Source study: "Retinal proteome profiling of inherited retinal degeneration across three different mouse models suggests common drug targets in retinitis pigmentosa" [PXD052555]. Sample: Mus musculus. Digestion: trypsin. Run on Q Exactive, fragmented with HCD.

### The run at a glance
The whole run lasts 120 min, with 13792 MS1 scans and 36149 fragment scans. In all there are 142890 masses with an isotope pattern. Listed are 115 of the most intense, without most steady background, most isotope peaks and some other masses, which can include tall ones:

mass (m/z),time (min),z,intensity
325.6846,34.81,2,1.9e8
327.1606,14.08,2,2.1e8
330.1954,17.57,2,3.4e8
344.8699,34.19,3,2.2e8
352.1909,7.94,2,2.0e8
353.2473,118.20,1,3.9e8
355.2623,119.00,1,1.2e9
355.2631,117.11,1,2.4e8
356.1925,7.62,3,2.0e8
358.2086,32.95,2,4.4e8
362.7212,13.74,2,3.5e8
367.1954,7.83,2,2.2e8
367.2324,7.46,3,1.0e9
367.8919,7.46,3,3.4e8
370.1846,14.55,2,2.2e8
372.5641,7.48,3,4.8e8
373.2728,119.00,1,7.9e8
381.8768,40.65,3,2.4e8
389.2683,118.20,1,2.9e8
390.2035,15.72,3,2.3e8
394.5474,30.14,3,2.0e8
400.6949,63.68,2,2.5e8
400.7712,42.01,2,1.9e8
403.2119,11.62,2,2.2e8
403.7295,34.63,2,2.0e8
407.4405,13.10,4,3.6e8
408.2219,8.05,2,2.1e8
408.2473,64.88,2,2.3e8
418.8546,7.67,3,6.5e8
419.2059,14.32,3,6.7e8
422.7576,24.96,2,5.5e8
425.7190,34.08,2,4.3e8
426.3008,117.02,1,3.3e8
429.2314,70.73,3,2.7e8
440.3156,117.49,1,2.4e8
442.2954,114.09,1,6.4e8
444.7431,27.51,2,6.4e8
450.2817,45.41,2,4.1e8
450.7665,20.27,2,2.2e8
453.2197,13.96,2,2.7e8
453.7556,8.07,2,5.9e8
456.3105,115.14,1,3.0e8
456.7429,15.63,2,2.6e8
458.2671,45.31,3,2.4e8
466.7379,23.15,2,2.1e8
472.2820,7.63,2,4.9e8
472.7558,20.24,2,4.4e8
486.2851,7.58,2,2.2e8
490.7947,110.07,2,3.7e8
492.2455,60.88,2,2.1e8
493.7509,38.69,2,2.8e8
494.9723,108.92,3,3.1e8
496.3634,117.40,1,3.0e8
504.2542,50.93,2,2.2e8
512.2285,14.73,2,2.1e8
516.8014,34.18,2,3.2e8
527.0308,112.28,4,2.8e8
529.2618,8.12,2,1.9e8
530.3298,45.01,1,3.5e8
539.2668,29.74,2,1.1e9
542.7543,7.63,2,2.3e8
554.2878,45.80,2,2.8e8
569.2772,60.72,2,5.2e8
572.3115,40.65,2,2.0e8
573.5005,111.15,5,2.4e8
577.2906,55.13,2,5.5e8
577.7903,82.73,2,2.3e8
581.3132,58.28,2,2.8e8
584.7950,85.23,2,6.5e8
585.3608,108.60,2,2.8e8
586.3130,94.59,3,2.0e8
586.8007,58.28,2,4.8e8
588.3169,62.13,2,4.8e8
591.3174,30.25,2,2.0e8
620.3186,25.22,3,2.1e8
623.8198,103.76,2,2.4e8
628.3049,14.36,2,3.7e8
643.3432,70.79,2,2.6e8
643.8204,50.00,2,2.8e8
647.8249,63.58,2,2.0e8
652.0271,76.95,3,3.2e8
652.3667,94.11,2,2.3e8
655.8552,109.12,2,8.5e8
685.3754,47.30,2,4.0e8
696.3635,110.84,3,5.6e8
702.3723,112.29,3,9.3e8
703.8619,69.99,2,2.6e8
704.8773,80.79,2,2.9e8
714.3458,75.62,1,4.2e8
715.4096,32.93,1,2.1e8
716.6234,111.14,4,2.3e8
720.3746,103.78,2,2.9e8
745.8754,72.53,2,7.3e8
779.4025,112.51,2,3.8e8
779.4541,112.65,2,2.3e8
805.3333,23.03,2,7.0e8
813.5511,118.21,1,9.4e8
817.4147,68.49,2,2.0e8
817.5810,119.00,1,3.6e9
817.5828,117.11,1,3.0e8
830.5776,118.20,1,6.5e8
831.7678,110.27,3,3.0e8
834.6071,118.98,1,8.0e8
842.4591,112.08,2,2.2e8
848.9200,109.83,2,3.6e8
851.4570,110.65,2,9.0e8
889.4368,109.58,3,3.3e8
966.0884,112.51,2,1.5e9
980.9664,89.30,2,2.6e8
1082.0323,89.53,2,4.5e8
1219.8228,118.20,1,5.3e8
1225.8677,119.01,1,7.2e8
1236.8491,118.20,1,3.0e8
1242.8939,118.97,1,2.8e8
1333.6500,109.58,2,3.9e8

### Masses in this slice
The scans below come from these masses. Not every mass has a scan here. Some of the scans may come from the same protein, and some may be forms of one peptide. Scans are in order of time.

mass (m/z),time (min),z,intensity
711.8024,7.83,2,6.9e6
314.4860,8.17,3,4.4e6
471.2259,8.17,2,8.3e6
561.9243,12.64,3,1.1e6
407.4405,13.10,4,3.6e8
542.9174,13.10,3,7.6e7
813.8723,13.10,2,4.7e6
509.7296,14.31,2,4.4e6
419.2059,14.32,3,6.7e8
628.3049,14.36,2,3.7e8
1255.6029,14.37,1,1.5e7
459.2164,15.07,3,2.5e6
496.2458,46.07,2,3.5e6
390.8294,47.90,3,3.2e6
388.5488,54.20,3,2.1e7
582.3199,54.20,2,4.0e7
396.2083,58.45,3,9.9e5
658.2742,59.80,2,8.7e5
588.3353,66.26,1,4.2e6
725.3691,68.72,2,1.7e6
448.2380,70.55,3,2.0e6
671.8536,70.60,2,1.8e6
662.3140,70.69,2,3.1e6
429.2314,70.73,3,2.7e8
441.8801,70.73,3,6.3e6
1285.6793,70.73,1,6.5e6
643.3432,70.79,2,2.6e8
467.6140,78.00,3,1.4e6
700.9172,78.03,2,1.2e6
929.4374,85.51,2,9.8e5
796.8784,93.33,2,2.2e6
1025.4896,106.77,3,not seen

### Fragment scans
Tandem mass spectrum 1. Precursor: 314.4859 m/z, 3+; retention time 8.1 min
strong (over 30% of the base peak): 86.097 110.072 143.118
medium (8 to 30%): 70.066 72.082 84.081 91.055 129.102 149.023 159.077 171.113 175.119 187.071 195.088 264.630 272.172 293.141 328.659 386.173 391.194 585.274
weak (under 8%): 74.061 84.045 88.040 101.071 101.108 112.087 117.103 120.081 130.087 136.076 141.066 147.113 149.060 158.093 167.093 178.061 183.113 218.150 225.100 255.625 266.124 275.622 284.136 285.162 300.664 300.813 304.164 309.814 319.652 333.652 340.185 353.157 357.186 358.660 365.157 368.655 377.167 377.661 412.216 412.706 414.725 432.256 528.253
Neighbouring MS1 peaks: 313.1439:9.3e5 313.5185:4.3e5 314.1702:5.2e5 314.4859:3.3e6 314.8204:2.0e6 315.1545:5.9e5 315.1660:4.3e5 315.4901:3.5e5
Fragment annotation:
| m/z | ion |
|---|---|
| 175.119 | y1+ +R |
| 304.164 | y2+ +E |
| 391.194 | y3+ +S |
| 528.253 | y4+ +H |
| 264.630 | y4++ |
| 585.274 | y5+ +G |
| 293.141 | y5++ |
| 328.659 | y6++ +A |
| 386.173 | y7++ +D |
| 171.113 | b2+ +GL |
| 319.652 | b7++ |
| 158.093 | y1-NH3+ |
| 255.625 | y4-H2O++ |
| 284.136 | y5-H2O++ |
| 377.167 | y7-H2O++ |
| 377.661 | y7-NH3++ |
| 143.118 | a2+ |
| 159.077 | internal-DA-CO |
| 167.093 | internal-GH-CO |
| 187.071 | internal-DA |
| 195.088 | internal-GH |
| 225.100 | internal-HS |
| 266.124 | internal-AGH |
| 353.157 | internal-AGHS |
| 84.045 | immonium E-H2O |
| 86.097 | immonium L/I |
| 88.040 | immonium D |
| 110.072 | immonium H |
| 112.087 | immonium R-NH3 |
Best candidate: GLDAGHSER
Certainty: 0.99
Other possibilities: none in contention
Protein: Alpha-crystallin A chain (Cryaa, P24622)

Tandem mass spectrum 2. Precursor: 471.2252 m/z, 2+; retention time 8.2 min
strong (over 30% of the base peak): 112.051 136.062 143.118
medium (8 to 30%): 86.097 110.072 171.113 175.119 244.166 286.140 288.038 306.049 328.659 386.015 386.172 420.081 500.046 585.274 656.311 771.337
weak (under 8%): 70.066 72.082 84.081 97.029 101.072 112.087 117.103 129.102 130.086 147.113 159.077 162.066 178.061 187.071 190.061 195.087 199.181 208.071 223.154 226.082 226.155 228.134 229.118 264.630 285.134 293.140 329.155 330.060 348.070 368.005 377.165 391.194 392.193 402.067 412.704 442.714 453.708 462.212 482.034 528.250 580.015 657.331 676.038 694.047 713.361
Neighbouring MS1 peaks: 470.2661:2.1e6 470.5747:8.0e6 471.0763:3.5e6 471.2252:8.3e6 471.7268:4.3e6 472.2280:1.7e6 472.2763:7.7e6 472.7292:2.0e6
Same neutral mass as scan 1, at another charge and at about the same time. Recurring here: scan 1's y1+, y3+, y4+, y4++, y5+, y5++, y6++ and y7++.
Fragment annotation:
| m/z | ion |
|---|---|
| 175.119 | y1+ +R |
| 391.194 | y3+ +SE |
| 528.250 | y4+ +H |
| 264.630 | y4++ |
| 585.274 | y5+ +G |
| 293.140 | y5++ |
| 656.311 | y6+ +A |
| 328.659 | y6++ |
| 771.337 | y7+ +D |
| 386.172 | y7++ |
| 442.714 | y8++ +L |
| 171.113 | b2+ +GL |
| 286.140 | b3+ +D |
| 377.165 | y7-H2O++ |
| 143.118 | a2+ |
| 86.097 | immonium L/I |
| 110.072 | immonium H |
| 112.087 | immonium R-NH3 |
Best candidate: GLDAGHSER
Certainty: 0.99
Other possibilities: none in contention
Protein: Alpha-crystallin A chain (Cryaa, P24622)

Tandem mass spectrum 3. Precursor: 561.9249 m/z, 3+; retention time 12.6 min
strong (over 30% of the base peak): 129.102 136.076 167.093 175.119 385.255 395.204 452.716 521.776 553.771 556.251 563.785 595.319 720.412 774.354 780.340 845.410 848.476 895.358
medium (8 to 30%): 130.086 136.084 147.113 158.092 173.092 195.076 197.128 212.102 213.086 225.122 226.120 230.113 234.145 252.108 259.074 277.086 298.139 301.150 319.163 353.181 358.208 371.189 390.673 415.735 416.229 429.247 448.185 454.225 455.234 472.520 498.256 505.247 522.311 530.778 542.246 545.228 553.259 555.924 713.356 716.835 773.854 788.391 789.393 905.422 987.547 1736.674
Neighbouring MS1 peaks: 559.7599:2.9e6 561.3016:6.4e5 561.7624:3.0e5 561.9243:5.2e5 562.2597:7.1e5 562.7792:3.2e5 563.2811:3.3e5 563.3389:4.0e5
Fragment annotation:
| m/z | ion |
|---|---|
| 175.119 | y1+ +R |
| 595.319 | y5+ |
| 789.393 | y6+ +H(cam) |
| 395.204 | y6++ |
| 452.716 | y7++ +D |
| 716.835 | y11++ |
| 773.854 | y12++ +N |
| 252.108 | b2+ +HN |
| 780.340 | b6+ |
| 390.673 | b6++ |
| 895.358 | b7+ +D |
| 448.185 | b7++ |
| 545.228 | b8++ +H(cam) |
| 158.092 | y1-NH3+ |
| 358.208 | y3-NH3+ |
| 555.924 | p-H2O+++ |
| 556.251 | p-NH3+++ |
| 136.076 | immonium Y |
| 774.354 | y12++ iso1 |
Best candidate: HNERQDDH(cam)GYISR
Certainty: 0.75
Other possibilities: none of these 0.25
Protein: Alpha-crystallin A chain (Cryaa, P24622), if the peptide is right

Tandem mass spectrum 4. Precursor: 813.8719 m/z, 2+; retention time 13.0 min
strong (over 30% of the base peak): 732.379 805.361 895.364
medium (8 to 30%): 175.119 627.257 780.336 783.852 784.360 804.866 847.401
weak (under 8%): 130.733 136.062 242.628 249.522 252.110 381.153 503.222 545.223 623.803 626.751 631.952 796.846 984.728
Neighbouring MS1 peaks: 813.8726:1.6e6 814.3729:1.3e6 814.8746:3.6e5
Fragment annotation:
| m/z | ion |
|---|---|
| 175.119 | y1+ +R |
| 732.379 | y6+ |
| 847.401 | y7+ +D |
| 623.803 | y10++ +RQD |
| 252.110 | b2+ +HN |
| 381.153 | b3+ +E |
| 780.336 | b6+ +RQD |
| 895.364 | b7+ +D |
| 545.223 | b9++ +HG |
| 626.751 | b10++ +Y |
| 804.866 | p-H2O++ |
| 805.361 | p-NH3++ |
| 627.257 | b10++ iso1 |
Best candidate: HNERQDDHGYISR
Certainty: 0.99
Other possibilities: none in contention
Protein: Alpha-crystallin A chain (Cryaa, P24622)

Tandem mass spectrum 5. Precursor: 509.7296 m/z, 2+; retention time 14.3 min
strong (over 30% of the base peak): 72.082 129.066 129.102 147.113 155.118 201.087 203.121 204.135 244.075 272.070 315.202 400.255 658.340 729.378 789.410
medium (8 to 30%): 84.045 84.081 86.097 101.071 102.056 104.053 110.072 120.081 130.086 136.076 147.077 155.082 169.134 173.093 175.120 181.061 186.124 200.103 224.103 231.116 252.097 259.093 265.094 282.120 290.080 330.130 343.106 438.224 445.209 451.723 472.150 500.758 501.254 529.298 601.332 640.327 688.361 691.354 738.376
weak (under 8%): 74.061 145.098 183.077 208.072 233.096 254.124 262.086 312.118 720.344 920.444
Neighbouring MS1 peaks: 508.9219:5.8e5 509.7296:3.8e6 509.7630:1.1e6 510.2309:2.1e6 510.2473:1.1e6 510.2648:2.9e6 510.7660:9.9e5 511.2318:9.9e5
Fragment annotation:
| m/z | ion |
|---|---|
| 147.113 | y1+ +K |
| 204.135 | y2+ +G |
| 400.255 | y4+ +PV |
| 529.298 | y5+ +E |
| 658.340 | y6+ +E |
| 729.378 | y7+ +A |
| 445.209 | y8++ +C(cam) |
| 290.080 | b2+ +EC(cam) |
| 129.102 | y1-H2O+ |
| 130.086 | y1-NH3+ |
| 186.124 | y2-H2O+ |
| 640.327 | y6-H2O+ |
| 272.070 | b2-H2O+ |
| 343.106 | b3-H2O+ |
| 472.150 | b4-H2O+ |
| 102.056 | a1+ |
| 262.086 | a2+ |
| 312.118 | internal-AEE-H2O |
| 330.130 | internal-AEE |
| 72.082 | immonium V |
| 84.045 | immonium E-H2O |
| 84.081 | immonium K-NH3 |
Best candidate: EC(cam)AEEPVGK
Certainty: 0.99
Other possibilities: none in contention
Protein: Golgi apparatus protein 1 (Glg1, Q61543)

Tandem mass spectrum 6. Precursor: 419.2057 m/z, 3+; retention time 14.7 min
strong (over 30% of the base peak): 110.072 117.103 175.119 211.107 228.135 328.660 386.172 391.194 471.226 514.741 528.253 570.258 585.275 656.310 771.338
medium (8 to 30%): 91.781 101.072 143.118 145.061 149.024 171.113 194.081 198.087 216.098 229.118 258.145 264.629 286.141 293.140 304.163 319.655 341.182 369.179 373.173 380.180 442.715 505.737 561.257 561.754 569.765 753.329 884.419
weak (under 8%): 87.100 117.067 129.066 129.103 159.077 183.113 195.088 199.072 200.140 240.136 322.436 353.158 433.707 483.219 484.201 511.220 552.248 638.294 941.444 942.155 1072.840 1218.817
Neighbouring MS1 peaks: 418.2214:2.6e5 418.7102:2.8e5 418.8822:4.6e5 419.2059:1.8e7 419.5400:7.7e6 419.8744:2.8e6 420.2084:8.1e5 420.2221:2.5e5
Against scan 1, the neutral mass is about 314.16 Da heavier. Recurring here: scan 1's y2+, y3+, y4+, y4++, y5+, y5++, y6++ and y7++.
Fragment annotation:
| m/z | ion |
|---|---|
| 175.119 | y1+ +R |
| 304.163 | y2+ +E |
| 391.194 | y3+ +S |
| 528.253 | y4+ +H |
| 264.629 | y4++ |
| 585.275 | y5+ +G |
| 293.140 | y5++ |
| 656.310 | y6+ +A |
| 328.660 | y6++ |
| 771.338 | y7+ +D |
| 386.172 | y7++ |
| 884.419 | y8+ +L |
| 442.715 | y8++ |
| 941.444 | y9+ +G |
| 471.226 | y9++ |
| 514.741 | y10++ +S |
| 228.135 | b2+ +VQ |
| 511.220 | y4-NH3+ |
| 319.655 | y6-H2O++ |
| 753.329 | y7-H2O+ |
| 433.707 | y8-H2O++ |
| 505.737 | y10-H2O++ |
| 569.765 | y11-H2O++ |
| 570.258 | y11-NH3++ |
| 211.107 | b2-NH3+ |
| 200.140 | a2+ |
| 117.067 | internal-SG-CO |
| 129.066 | internal-AG |
| 143.118 | internal-GL-CO |
| 145.061 | internal-SG |
| 171.113 | internal-GL |
| 195.088 | internal-GH |
| 198.087 | internal-QS-H2O |
| 216.098 | internal-QS |
| 229.118 | internal-LD |
| 240.136 | internal-SGL-H2O |
| 258.145 | internal-SGL |
| 286.141 | internal-GLD |
| 353.158 | internal-AGHS |
| 373.173 | internal-SGLD |
| 101.072 | immonium Q |
| 110.072 | immonium H |
Best candidate: VQSGLDAGHSER
Certainty: 0.99
Other possibilities: none in contention
Protein: Alpha-crystallin A chain (Cryaa, P24622)

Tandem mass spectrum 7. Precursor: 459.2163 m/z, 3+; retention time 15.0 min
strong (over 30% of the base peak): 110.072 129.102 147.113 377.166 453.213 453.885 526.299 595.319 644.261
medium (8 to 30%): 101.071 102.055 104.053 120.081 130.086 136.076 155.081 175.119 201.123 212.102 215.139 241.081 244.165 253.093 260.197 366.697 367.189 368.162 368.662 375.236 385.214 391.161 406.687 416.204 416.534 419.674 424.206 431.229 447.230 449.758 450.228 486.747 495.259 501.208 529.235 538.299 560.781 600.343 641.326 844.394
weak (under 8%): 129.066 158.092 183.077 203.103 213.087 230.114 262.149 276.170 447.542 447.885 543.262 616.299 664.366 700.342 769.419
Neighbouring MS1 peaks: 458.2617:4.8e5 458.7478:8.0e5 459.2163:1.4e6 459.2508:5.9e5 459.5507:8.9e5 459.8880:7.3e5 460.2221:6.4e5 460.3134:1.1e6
Against scan 4, this peptide measures about 251.10 Da lighter. Recurring here: that scan's y1+. Moved by the same mass, divided by the ion's charge: scan 4's b6+ to 529.235 (b4+ here), b7+ to 644.261 (b5+ here), b9++ to 419.674 (b7++ here), b10++ to 501.208 (b8++ here).
Fragment annotation:
| m/z | ion |
|---|---|
| 175.119 | y1+ +R |
| 262.149 | y2+ +S |
| 375.236 | y3+ +I |
| 538.299 | y4+ +Y |
| 595.319 | y5+ +G |
| 366.697 | y6++ +H |
| 424.206 | y7++ +D |
| 416.204 | y10+++ +RQD |
| 529.235 | b4+ |
| 644.261 | b5+ +D |
| 391.161 | b6++ +H |
| 419.674 | b7++ +G |
| 501.208 | b8++ +Y |
| 158.092 | y1-NH3+ |
| 102.055 | a1+ |
| 453.213 | p-H2O+++ |
| 101.071 | immonium Q |
| 110.072 | immonium H |
| 136.076 | immonium Y |
Best candidate: ERQDDHGYISR
Certainty: 0.99
Other possibilities: none in contention
Protein: Alpha-crystallin A chain (Cryaa, P24622)

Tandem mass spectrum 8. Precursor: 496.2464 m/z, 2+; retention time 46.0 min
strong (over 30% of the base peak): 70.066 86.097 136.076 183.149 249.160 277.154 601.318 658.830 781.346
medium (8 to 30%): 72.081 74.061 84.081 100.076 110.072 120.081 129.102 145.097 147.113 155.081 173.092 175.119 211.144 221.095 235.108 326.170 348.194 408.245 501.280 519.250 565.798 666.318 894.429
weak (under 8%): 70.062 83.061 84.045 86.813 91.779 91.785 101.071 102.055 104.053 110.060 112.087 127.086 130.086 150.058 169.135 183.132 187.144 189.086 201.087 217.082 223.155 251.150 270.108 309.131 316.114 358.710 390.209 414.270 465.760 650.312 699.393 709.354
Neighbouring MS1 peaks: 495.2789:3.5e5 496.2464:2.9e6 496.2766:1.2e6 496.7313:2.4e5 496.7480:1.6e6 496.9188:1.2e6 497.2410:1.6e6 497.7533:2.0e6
Fragment annotation:
| m/z | ion |
|---|---|
| 175.119 | y1+ +R |
| 390.209 | y3+ +TN |
| 519.250 | y4+ +E |
| 666.318 | y5+ +F |
| 781.346 | y6+ +D |
| 894.429 | y7+ +I |
| 211.144 | b2+ +PI |
| 326.170 | b3+ +D |
| 183.149 | a2+ |
| 70.066 | immonium P |
| 74.061 | immonium T |
| 84.045 | immonium E-H2O |
| 86.097 | immonium L/I |
| 102.055 | immonium E |
| 112.087 | immonium R-NH3 |
| 120.081 | immonium F |
Best candidate: PIDFETNR
Certainty: 0.99
Other possibilities: none in contention
Protein: Cadherin-2 (Cdh2, P15116)

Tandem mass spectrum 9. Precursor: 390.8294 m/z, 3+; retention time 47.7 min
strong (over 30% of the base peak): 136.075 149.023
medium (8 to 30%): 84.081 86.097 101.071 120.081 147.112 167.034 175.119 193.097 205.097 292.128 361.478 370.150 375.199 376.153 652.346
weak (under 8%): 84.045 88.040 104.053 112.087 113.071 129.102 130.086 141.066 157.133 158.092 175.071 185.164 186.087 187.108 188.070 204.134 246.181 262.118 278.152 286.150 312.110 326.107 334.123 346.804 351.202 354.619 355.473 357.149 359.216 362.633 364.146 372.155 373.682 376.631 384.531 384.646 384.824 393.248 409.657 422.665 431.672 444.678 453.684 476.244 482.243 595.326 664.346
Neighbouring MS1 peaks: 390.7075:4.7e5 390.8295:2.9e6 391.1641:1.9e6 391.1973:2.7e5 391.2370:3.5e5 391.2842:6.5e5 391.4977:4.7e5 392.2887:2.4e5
Fragment annotation: -
Best candidate: unassigned

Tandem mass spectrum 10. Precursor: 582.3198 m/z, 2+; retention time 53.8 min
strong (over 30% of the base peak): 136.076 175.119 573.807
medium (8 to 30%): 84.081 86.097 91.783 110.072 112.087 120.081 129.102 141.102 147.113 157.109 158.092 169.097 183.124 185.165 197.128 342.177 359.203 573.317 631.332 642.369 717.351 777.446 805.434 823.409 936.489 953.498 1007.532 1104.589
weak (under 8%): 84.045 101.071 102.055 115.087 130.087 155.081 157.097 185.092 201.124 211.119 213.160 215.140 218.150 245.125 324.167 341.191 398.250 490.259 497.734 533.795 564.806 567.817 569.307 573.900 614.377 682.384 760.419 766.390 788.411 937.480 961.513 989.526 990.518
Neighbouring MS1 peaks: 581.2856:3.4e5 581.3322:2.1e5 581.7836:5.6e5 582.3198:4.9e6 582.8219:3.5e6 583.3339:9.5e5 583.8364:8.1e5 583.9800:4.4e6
Fragment annotation:
| m/z | ion |
|---|---|
| 175.119 | y1+ +R |
| 359.203 | y3+ +PS |
| 766.390 | y6+ +PFY |
| 823.409 | y7+ +G |
| 936.489 | y8+ +L |
| 1007.532 | y9+ +A |
| 398.250 | b4+ |
| 642.369 | b6+ +PF |
| 805.434 | b7+ +Y |
| 989.526 | b9+ +PS |
| 157.109 | y1-H2O+ |
| 158.092 | y1-NH3+ |
| 245.125 | y2-NH3+ |
| 341.191 | y3-H2O+ |
| 342.177 | y3-NH3+ |
| 990.518 | y9-NH3+ |
| 211.119 | b2-NH3+ |
| 788.411 | b7-NH3+ |
| 614.377 | a6+ |
| 573.317 | p-H2O++ |
| 573.807 | p-NH3++ |
| 155.081 | internal-GP |
| 157.097 | internal-PS-CO |
| 185.092 | internal-PS |
| 86.097 | immonium L/I |
| 112.087 | immonium R-NH3 |
| 120.081 | immonium F |
| 136.076 | immonium Y |
Best candidate: RALGPFYPSR
Certainty: 0.99
Other possibilities: none in contention
Protein: Alpha-crystallin A chain (Cryaa, P24622)

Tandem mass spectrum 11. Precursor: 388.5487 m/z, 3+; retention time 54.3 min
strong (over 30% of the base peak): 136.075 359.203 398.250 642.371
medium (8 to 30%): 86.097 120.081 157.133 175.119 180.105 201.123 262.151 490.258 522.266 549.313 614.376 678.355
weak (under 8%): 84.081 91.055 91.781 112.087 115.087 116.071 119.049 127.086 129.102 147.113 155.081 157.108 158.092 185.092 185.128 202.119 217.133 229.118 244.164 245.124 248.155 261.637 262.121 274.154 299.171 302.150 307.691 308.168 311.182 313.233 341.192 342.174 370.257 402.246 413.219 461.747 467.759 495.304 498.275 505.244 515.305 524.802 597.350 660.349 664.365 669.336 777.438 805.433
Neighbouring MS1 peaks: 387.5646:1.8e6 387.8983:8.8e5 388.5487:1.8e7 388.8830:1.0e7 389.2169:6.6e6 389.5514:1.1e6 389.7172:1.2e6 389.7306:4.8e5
Same neutral mass as scan 10, in a different charge state. Shared peaks include that scan's b4+, b6+, b7+, y1+ and y3+.
Fragment annotation:
| m/z | ion |
|---|---|
| 175.119 | y1+ +R |
| 262.151 | y2+ +S |
| 359.203 | y3+ +P |
| 180.105 | y3++ |
| 522.266 | y4+ +Y |
| 261.637 | y4++ |
| 669.336 | y5+ +F |
| 398.250 | b4+ |
| 495.304 | b5+ +P |
| 248.155 | b5++ |
| 642.371 | b6+ +F |
| 805.433 | b7+ +Y |
| 157.108 | y1-H2O+ |
| 158.092 | y1-NH3+ |
| 245.124 | y2-NH3+ |
| 341.192 | y3-H2O+ |
| 342.174 | y3-NH3+ |
| 505.244 | y4-NH3+ |
| 313.233 | a3+ |
| 370.257 | a4+ |
| 614.376 | a6+ |
| 777.438 | a7+ |
| 127.086 | internal-GP-CO |
| 155.081 | internal-GP |
| 157.133 | internal-AL-CO |
| 185.092 | internal-PS |
| 185.128 | internal-AL |
| 302.150 | internal-GPF |
| 86.097 | immonium L/I |
| 112.087 | immonium R-NH3 |
| 120.081 | immonium F |
| 136.075 | immonium Y |
Best candidate: RALGPFYPSR
Certainty: 0.99
Other possibilities: none in contention
Protein: Alpha-crystallin A chain (Cryaa, P24622)

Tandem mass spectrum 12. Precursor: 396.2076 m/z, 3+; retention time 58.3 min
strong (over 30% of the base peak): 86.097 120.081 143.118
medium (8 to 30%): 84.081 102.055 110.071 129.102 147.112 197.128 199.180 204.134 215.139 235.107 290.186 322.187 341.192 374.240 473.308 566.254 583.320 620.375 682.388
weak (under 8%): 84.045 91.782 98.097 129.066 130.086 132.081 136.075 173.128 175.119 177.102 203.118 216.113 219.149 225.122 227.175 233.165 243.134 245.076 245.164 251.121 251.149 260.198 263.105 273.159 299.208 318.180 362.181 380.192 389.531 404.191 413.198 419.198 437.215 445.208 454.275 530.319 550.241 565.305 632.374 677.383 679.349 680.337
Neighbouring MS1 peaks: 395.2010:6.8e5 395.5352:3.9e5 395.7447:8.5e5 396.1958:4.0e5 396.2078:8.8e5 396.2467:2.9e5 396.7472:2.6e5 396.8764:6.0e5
Fragment annotation:
| m/z | ion |
|---|---|
| 147.112 | y1+ +K |
| 204.134 | y2+ +G |
| 341.192 | y3+ +H |
| 454.275 | y4+ +I |
| 583.320 | y5+ +E |
| 682.388 | y6+ +V |
| 243.134 | b2+ +LE |
| 129.102 | y1-H2O+ |
| 130.086 | y1-NH3+ |
| 565.305 | y5-H2O+ |
| 225.122 | b2-H2O+ |
| 215.139 | a2+ |
| 245.076 | internal-ED |
| 251.149 | internal-IH |
| 362.181 | internal-EIH-H2O |
| 380.192 | internal-EIH |
| 437.215 | internal-EIHG |
| 84.045 | immonium E-H2O |
| 84.081 | immonium K-NH3 |
| 86.097 | immonium L/I |
| 102.055 | immonium E |
| 110.071 | immonium H |
| 120.081 | immonium F |
Best candidate: LEDFVEIHGK
Certainty: 0.99
Other possibilities: none in contention
Protein: Alpha-crystallin A chain (Cryaa, P24622)

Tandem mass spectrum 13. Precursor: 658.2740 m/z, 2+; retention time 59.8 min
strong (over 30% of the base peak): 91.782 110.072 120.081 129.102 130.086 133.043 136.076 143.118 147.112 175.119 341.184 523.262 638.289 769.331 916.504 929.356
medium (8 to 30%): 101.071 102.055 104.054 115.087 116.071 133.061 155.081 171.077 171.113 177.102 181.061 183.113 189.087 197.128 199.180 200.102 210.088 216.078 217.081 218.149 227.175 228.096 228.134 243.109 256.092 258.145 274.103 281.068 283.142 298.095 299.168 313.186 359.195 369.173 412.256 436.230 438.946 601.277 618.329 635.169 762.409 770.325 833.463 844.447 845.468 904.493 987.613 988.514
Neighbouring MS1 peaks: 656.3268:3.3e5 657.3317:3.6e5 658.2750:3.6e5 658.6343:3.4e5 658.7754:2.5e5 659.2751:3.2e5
Fragment annotation:
| m/z | ion |
|---|---|
| 175.119 | y1+ +R |
| 436.230 | y4+ +GGF |
| 523.262 | y5+ +S |
| 638.289 | y6+ +D |
| 769.331 | y7+ +M |
| 929.356 | y8+ +C(cam) |
| 217.081 | b2+ +ES |
| 274.103 | b3+ +G |
| 256.092 | b3-H2O+ |
| 369.173 | b4-H2O+ |
| 102.055 | a1+ |
| 189.087 | a2+ |
| 258.145 | internal-SGI |
| 104.054 | immonium M |
| 120.081 | immonium F |
| 133.043 | immonium C(cam) |
Best candidate: ESGIC(cam)MDSGGFR
Certainty: 0.99
Other possibilities: none in contention
Protein: Secernin-2 (Scrn2, Q8VCA8)

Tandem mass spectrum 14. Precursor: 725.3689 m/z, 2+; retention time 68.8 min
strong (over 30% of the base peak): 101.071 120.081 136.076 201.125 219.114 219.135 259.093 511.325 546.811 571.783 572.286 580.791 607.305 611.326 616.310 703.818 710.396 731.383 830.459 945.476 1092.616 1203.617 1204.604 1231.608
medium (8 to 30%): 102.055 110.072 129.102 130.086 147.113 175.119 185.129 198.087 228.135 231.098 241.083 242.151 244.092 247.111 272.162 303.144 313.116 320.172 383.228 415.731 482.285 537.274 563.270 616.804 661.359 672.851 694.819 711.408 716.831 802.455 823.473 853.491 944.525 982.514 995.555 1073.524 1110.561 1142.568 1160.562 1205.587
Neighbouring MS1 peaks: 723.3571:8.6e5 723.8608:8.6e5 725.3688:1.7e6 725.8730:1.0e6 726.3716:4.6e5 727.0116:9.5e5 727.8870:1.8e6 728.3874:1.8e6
Fragment annotation:
| m/z | ion |
|---|---|
| 219.135 | y2+ +LS |
| 320.172 | b2+ +YR |
| 731.383 | b6+ |
| 830.459 | b7+ +V |
| 415.731 | b7++ |
| 945.476 | b8+ +D |
| 537.274 | b9++ +Q |
| 1160.562 | b10+ +S |
| 580.791 | b10++ |
| 1231.608 | b11+ +A |
| 616.310 | b11++ |
| 672.851 | b12++ +L |
| 201.125 | y2-H2O+ |
| 272.162 | y3-H2O+ |
| 303.144 | b2-NH3+ |
| 1142.568 | b10-H2O+ |
| 571.783 | b10-H2O++ |
| 607.305 | b11-H2O++ |
| 802.455 | a7+ |
| 1203.617 | a11+ |
| 185.129 | internal-AL |
| 244.092 | internal-DQ |
| 101.071 | immonium Q |
| 136.076 | immonium Y |
| 572.286 | b10-H2O++ iso1 |
Best candidate: YRLPSNVDQSALS
Certainty: 0.99
Other possibilities: none in contention
Protein: Alpha-crystallin A chain (Cryaa, P24622)

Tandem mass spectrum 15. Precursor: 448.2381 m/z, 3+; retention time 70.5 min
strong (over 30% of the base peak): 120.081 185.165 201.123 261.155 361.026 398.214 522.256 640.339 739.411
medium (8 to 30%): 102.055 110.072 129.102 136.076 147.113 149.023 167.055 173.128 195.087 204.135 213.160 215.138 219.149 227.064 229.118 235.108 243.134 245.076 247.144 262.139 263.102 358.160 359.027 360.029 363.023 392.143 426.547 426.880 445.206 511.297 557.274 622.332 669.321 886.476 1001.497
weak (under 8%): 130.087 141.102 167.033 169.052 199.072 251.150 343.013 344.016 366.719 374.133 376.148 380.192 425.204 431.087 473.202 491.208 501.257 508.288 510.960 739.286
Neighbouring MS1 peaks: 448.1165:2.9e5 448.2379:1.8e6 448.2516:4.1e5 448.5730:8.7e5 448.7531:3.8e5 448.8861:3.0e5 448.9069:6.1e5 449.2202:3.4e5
Against scan 12, the neutral mass is about 156.09 Da heavier. The peaks in common include that scan's y1+ and y2+. Shifted by that mass: that scan's y5+ to 739.411 (y6+ here).
Fragment annotation:
| m/z | ion |
|---|---|
| 147.113 | y1+ +K |
| 204.135 | y2+ +G |
| 398.214 | y3+ +H(cam) |
| 511.297 | y4+ +I |
| 640.339 | y5+ +E |
| 739.411 | y6+ +V |
| 886.476 | y7+ +F |
| 1001.497 | y8+ +D |
| 501.257 | y8++ |
| 213.160 | b2+ +VL |
| 129.102 | y1-H2O+ |
| 130.087 | y1-NH3+ |
| 622.332 | y5-H2O+ |
| 185.165 | a2+ |
| 358.160 | internal-LED |
| 374.133 | internal-EDF-H2O |
| 392.143 | internal-EDF |
| 102.055 | immonium E |
| 110.072 | immonium H |
| 120.081 | immonium F |
Best candidate: VLEDFVEIH(cam)GK
Certainty: 0.75
Other possibilities: none of these 0.25
Protein: Alpha-crystallin A chain (Cryaa, P24622), if the peptide is right

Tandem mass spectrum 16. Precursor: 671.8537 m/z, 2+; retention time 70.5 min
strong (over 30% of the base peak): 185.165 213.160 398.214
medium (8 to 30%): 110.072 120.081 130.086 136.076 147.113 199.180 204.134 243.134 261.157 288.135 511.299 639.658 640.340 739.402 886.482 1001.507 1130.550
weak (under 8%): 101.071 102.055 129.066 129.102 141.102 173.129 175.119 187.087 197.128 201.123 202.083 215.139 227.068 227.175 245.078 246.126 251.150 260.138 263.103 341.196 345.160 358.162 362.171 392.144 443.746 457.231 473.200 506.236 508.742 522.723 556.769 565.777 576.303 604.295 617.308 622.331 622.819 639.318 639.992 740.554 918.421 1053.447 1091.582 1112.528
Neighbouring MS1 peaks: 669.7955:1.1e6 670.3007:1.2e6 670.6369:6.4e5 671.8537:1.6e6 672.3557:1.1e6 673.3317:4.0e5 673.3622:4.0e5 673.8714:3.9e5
Relative to scan 12, the neutral mass is about 156.09 Da heavier. The peaks in common include scan 12's y1+ and y2+. Shifted by that mass: that scan's y5+ to 739.402 (y6+ here).
Fragment annotation:
| m/z | ion |
|---|---|
| 147.113 | y1+ +K |
| 204.134 | y2+ +G |
| 398.214 | y3+ +H(cam) |
| 511.299 | y4+ +I |
| 640.340 | y5+ +E |
| 739.402 | y6+ +V |
| 886.482 | y7+ +F |
| 443.746 | y7++ |
| 1001.507 | y8+ +D |
| 1130.550 | y9+ +E |
| 565.777 | y9++ |
| 213.160 | b2+ +VL |
| 457.231 | b4+ +ED |
| 604.295 | b5+ +F |
| 129.102 | y1-H2O+ |
| 130.086 | y1-NH3+ |
| 1112.528 | y9-H2O+ |
| 556.769 | y9-H2O++ |
| 185.165 | a2+ |
| 576.303 | a5+ |
| 215.139 | internal-LE-CO |
| 227.068 | internal-ED-H2O |
| 243.134 | internal-LE |
| 245.078 | internal-ED |
| 263.103 | internal-DF |
| 358.162 | internal-LED |
| 362.171 | internal-DFV |
| 392.144 | internal-EDF |
| 102.055 | immonium E |
| 110.072 | immonium H |
| 120.081 | immonium F |
Best candidate: VLEDFVEIH(cam)GK
Certainty: 0.70
Other possibilities: none of these 0.30
Protein: Alpha-crystallin A chain (Cryaa, P24622), if the peptide is right

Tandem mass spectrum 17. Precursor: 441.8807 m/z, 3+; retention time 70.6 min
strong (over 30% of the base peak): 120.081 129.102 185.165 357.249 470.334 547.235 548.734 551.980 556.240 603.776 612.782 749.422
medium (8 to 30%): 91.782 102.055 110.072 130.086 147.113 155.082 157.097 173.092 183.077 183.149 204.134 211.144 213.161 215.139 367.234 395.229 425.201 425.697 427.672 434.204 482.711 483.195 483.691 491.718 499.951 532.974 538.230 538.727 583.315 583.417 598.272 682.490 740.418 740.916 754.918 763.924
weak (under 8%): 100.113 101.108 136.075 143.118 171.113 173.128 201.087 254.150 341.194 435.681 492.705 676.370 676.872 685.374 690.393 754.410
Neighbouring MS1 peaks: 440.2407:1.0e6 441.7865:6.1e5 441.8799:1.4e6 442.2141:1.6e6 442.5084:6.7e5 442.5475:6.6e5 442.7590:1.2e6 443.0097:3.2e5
Compared with scan 12, the neutral mass is about 137.02 Da heavier. Shared peaks include scan 12's y1+, y2+, y3+ and y5+.
Fragment annotation:
| m/z | ion |
|---|---|
| 147.113 | y1+ +K |
| 204.134 | y2+ +G |
| 341.194 | y3+ +H |
| 583.315 | y5+ +EI |
| 491.718 | y8++ +D(ca)FV |
| 556.240 | y9++ +E |
| 612.782 | y10++ +L |
| 213.161 | b2+ +VL |
| 129.102 | y1-H2O+ |
| 130.086 | y1-NH3+ |
| 482.711 | y8-H2O++ |
| 547.235 | y9-H2O++ |
| 603.776 | y10-H2O++ |
| 185.165 | a2+ |
| 101.108 | immonium K |
| 102.055 | immonium E |
| 110.072 | immonium H |
| 120.081 | immonium F |
Best candidate: VLEDFVEIHGK, carrying a calcium ion in place of two protons (+37.947 Da) at an undetermined site
Certainty: 0.90
Other possibilities: none in contention
Protein: Alpha-crystallin A chain (Cryaa, P24622)

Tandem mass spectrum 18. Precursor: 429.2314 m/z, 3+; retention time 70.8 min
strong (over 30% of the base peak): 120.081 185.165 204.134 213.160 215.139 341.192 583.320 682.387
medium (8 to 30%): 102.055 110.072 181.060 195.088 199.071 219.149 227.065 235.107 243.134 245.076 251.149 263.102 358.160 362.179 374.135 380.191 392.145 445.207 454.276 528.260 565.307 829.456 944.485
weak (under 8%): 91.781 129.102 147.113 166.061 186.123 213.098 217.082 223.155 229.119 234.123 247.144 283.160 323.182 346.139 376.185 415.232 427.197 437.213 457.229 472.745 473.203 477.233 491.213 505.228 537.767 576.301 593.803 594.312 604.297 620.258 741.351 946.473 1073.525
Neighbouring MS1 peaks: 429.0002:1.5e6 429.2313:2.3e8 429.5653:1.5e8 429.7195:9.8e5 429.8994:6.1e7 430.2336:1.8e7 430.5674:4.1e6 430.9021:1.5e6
Compared with scan 17, this peptide measures about 37.95 Da lighter. The peaks in common include that scan's b2+, y1+, y2+, y3+ and y5+. Moved by the same mass, divided by the ion's charge: scan 17's y8++ to 472.745, y10++ to 593.803.
Fragment annotation:
| m/z | ion |
|---|---|
| 147.113 | y1+ +K |
| 204.134 | y2+ +G |
| 341.192 | y3+ +H |
| 454.276 | y4+ +I |
| 583.320 | y5+ +E |
| 682.387 | y6+ +V |
| 829.456 | y7+ +F |
| 415.232 | y7++ |
| 944.485 | y8+ +D |
| 472.745 | y8++ |
| 1073.525 | y9+ +E |
| 593.803 | y10++ +L |
| 213.160 | b2+ +VL |
| 457.229 | b4+ +ED |
| 604.297 | b5+ +F |
| 129.102 | y1-H2O+ |
| 186.123 | y2-H2O+ |
| 323.182 | y3-H2O+ |
| 565.307 | y5-H2O+ |
| 283.160 | y5-H2O++ |
| 528.260 | y9-H2O++ |
| 185.165 | a2+ |
| 576.301 | a5+ |
| 195.088 | internal-HG |
| 215.139 | internal-LE-CO |
| 217.082 | internal-ED-CO |
| 219.149 | internal-FV-CO |
| 223.155 | internal-IH-CO |
| 227.065 | internal-ED-H2O |
| 229.119 | internal-VE |
| 235.107 | internal-DF-CO |
| 243.134 | internal-LE |
| 245.076 | internal-ED |
| 247.144 | internal-FV |
| 251.149 | internal-IH |
| 263.102 | internal-DF |
| 358.160 | internal-LED |
| 374.135 | internal-EDF-H2O |
| 376.185 | internal-FVE |
| 380.191 | internal-EIH |
| 392.145 | internal-EDF |
| 437.213 | internal-EIHG |
| 491.213 | internal-EDFV |
| 505.228 | internal-LEDF |
| 102.055 | immonium E |
| 110.072 | immonium H |
| 120.081 | immonium F |
Best candidate: VLEDFVEIHGK
Certainty: 0.99
Other possibilities: none in contention
Protein: Alpha-crystallin A chain (Cryaa, P24622)

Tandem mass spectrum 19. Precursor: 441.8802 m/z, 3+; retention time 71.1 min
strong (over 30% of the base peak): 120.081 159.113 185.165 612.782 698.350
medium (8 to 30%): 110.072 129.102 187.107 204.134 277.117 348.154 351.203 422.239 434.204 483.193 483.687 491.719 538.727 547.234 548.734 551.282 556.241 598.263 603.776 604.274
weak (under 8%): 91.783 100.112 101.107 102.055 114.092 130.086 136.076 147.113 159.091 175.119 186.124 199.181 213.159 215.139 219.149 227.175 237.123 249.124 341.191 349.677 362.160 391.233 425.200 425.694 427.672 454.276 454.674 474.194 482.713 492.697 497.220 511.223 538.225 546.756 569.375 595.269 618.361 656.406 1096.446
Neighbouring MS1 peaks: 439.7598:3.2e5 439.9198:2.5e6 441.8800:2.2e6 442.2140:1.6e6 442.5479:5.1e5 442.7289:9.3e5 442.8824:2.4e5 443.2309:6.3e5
The same precursor as scan 17. A modification may sit on another residue here, which would move the fragments between the two sites. The peaks in common include that scan's b2+, y1+, y2+, y3+, y8++, y9++ and y10++.
Fragment annotation:
| m/z | ion |
|---|---|
| 147.113 | y1+ +K |
| 204.134 | y2+ +G |
| 341.191 | y3+ +H |
| 454.276 | y4+ +I |
| 434.204 | y7++ +FVE(ca) |
| 491.719 | y8++ +D |
| 556.241 | y9++ +E |
| 612.782 | y10++ +L |
| 213.159 | b2+ +VL |
| 129.102 | y1-H2O+ |
| 130.086 | y1-NH3+ |
| 186.124 | y2-H2O+ |
| 187.107 | y2-NH3+ |
| 425.200 | y7-H2O++ |
| 425.694 | y7-NH3++ |
| 482.713 | y8-H2O++ |
| 547.234 | y9-H2O++ |
| 603.776 | y10-H2O++ |
| 604.274 | y10-NH3++ |
| 185.165 | a2+ |
| 101.107 | immonium K |
| 102.055 | immonium E |
| 110.072 | immonium H |
| 120.081 | immonium F |
Best candidate: VLEDFVEIHGK, carrying a calcium ion in place of two protons (+37.947 Da) at an undetermined site
Certainty: 0.90
Other possibilities: none in contention
Protein: Alpha-crystallin A chain (Cryaa, P24622)

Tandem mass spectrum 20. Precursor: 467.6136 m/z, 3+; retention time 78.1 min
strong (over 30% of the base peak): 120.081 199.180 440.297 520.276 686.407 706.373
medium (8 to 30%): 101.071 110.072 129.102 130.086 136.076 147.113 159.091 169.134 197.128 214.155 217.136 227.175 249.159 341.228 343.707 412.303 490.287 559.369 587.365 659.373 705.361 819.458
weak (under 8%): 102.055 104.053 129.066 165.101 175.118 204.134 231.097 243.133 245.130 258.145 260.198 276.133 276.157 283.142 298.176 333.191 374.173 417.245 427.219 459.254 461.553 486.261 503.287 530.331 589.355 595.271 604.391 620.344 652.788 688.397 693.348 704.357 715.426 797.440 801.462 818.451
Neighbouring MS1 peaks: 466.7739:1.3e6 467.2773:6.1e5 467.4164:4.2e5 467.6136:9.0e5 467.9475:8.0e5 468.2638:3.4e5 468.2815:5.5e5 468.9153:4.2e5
Fragment annotation:
| m/z | ion |
|---|---|
| 147.113 | y1+ +K |
| 260.198 | y2+ +L |
| 490.287 | y4+ +TE |
| 589.355 | y5+ +V |
| 686.407 | y6+ +P |
| 343.707 | y6++ |
| 341.228 | b3+ +RAL |
| 440.297 | b4+ +V |
| 587.365 | b5+ +F |
| 715.426 | b6+ +Q |
| 129.102 | y1-H2O+ |
| 130.086 | y1-NH3+ |
| 797.440 | y7-NH3+ |
| 412.303 | a4+ |
| 559.369 | a5+ |
| 298.176 | internal-PVT |
| 427.219 | internal-PVTE |
| 101.071 | immonium Q |
| 102.055 | immonium E |
| 120.081 | immonium F |
Best candidate: RALVFQPVTELK
Certainty: 0.99
Other possibilities: none in contention
Protein: ATP-dependent 6-phosphofructokinase, muscle type (Pfkm, P47857)

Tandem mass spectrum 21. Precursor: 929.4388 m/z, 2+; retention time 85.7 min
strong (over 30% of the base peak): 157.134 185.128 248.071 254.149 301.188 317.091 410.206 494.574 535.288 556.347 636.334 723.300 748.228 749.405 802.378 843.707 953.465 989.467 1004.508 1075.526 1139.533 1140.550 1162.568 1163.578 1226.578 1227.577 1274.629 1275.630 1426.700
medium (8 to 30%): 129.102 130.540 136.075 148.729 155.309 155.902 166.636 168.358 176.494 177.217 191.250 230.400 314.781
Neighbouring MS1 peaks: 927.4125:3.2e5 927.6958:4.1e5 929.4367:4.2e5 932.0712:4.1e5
Fragment annotation:
| m/z | ion |
|---|---|
| 301.188 | y3+ +GPK |
| 535.288 | y5+ +FS |
| 636.334 | y6+ +T |
| 749.405 | y7+ +L |
| 953.465 | y9+ +GM(ox) |
| 1139.533 | y11+ +AD |
| 1226.578 | y12+ +S |
| 1426.700 | y14+ +SL |
| 185.128 | b2+ +AL |
| 129.102 | y1-H2O+ |
| 1004.508 | y10-CH4SO+ |
| 1162.568 | y12-CH4SO+ |
| 254.149 | b3-H2O+ |
| 157.134 | a2+ |
| 1163.578 | y12-CH4SO+ iso1 |
| 1227.577 | y12+ iso1 |
Best candidate: ALSC(cam)SLSADGM(ox)LTFSGPK
Certainty: 0.99
Other possibilities: none in contention
Protein: Alpha-crystallin A chain (Cryaa, P24622)

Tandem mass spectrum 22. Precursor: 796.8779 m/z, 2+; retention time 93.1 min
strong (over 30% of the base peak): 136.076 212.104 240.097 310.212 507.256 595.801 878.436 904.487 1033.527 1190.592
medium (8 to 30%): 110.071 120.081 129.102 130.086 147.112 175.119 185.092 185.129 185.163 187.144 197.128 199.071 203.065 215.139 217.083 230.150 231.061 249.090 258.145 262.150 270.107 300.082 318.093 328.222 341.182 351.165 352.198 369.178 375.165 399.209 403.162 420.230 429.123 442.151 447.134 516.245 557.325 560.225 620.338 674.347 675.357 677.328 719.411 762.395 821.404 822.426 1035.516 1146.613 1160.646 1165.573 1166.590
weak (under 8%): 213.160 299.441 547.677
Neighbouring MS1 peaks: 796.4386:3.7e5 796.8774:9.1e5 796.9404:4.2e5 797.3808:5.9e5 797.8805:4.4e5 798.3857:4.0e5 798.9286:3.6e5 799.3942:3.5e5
Fragment annotation:
| m/z | ion |
|---|---|
| 147.112 | y1+ +K |
| 420.230 | y3+ +C(cam)L |
| 507.256 | y4+ +S |
| 620.338 | y5+ +I |
| 719.411 | y6+ +V |
| 904.487 | y8+ +GQ |
| 1033.527 | y9+ +E |
| 1146.613 | y10+ +L |
| 231.061 | b2+ +DD |
| 318.093 | b3+ +S |
| 447.134 | b4+ +E |
| 560.225 | b5+ +L |
| 129.102 | y1-H2O+ |
| 130.086 | y1-NH3+ |
| 300.082 | b3-H2O+ |
| 429.123 | b4-H2O+ |
| 203.065 | a2+ |
Best candidate: DDSELEGQVISC(cam)LK
Certainty: 0.99
Other possibilities: none in contention
Protein: Golgi apparatus protein 1 (Glg1, Q61543)

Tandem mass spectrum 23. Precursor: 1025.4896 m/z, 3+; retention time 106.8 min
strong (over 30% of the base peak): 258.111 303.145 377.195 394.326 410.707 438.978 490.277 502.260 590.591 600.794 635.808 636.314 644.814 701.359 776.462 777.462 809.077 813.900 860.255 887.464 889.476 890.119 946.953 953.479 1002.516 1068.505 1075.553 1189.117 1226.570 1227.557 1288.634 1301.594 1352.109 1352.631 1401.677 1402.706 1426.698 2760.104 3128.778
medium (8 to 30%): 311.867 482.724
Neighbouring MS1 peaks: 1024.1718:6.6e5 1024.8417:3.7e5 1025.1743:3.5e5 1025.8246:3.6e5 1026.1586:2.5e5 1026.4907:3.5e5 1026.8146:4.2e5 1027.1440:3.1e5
Fragment annotation:
| m/z | ion |
|---|---|
| 953.479 | y9+ |
| 1068.505 | y10+ +D |
| 1226.570 | y12+ +SA |
| 1426.698 | y14+ +SL |
| 377.195 | b2+ +(cam)-YR |
| 490.277 | b3+ +L |
| 887.464 | b7+ |
| 1002.516 | b8+ +D |
| 1288.634 | b11+ +QSA |
| 644.814 | b11++ |
| 701.359 | b12++ +L |
| 889.476 | y9-CH4SO+ |
| 600.794 | b10-NH3++ |
| 635.808 | b11-H2O++ |
| 636.314 | b11-NH3++ |
Best candidate: (cam)-YRLPSNVDQSALSC(cam)SLSADGM(ox)LTFSGPK
Certainty: 0.25
Other possibilities: (cam)-YRLPSNVDQSALSC(cam)SLSADGMLTFSGP(ox)K 0.10; none of these 0.65
Too few site-determining ions to place the modification firmly.
Protein: Alpha-crystallin A chain (Cryaa, P24622), if the peptide is right

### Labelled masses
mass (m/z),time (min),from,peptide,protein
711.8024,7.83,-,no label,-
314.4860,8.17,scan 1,GLDAGHSER,Cryaa
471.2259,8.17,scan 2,GLDAGHSER,Cryaa
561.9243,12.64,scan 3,HNERQDDH(cam)GYISR (uncertain),"Cryaa, if the peptide is right"
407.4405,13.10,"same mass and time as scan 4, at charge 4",HNERQDDHGYISR,Cryaa
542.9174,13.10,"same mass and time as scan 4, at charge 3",HNERQDDHGYISR,Cryaa
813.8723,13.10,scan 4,HNERQDDHGYISR,Cryaa
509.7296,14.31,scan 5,EC(cam)AEEPVGK,Glg1
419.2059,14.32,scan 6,VQSGLDAGHSER,Cryaa
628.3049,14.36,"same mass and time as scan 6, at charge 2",VQSGLDAGHSER,Cryaa
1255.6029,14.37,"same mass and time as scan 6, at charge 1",VQSGLDAGHSER,Cryaa
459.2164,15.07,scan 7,ERQDDHGYISR,Cryaa
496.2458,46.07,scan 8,PIDFETNR,Cdh2
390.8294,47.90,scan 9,no label,-
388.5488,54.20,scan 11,RALGPFYPSR,Cryaa
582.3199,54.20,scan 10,RALGPFYPSR,Cryaa
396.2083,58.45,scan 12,LEDFVEIHGK,Cryaa
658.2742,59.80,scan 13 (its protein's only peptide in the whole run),ESGIC(cam)MDSGGFR,Scrn2 (rests on one peptide)
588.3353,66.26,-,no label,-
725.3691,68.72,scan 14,YRLPSNVDQSALS,Cryaa
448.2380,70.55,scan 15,VLEDFVEIH(cam)GK (uncertain),"Cryaa, if the peptide is right"
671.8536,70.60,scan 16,VLEDFVEIH(cam)GK (uncertain),"Cryaa, if the peptide is right"
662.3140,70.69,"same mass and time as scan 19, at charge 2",VLEDFVEIHGK with a calcium ion in place of two protons (+37.947 Da); the site is not settled,Cryaa
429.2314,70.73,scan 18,VLEDFVEIHGK,Cryaa
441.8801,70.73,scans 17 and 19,VLEDFVEIHGK with a calcium ion in place of two protons (+37.947 Da); the site is not settled,Cryaa
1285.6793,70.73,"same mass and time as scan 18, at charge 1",VLEDFVEIHGK,Cryaa
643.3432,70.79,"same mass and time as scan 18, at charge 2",VLEDFVEIHGK,Cryaa
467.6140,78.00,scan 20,RALVFQPVTELK,Pfkm
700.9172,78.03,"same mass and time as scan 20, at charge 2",RALVFQPVTELK,Pfkm
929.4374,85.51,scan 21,ALSC(cam)SLSADGM(ox)LTFSGPK,Cryaa
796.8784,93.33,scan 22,DDSELEGQVISC(cam)LK,Glg1
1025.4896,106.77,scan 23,(cam)-YRLPSNVDQSALSC(cam)SLSADGM(ox)LTFSGPK (only a guess),"Cryaa, if the peptide is right"

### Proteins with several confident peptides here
- Scans 1, 2, 4, 6, 7, 10, 11, 12, 14, 17, 18, 19 and 21: 9 peptides of Alpha-crystallin A chain (Cryaa, P24622). These scans cover residues 12-21, 112-135 and 141-180 of its 196 residues. Scans 3, 15, 16 and 23 may belong here too.
- Scans 5 and 22: 2 peptides of Golgi apparatus protein 1 (Glg1, Q61543). These scans cover residues 185-193 and 955-968 of its 1175 residues.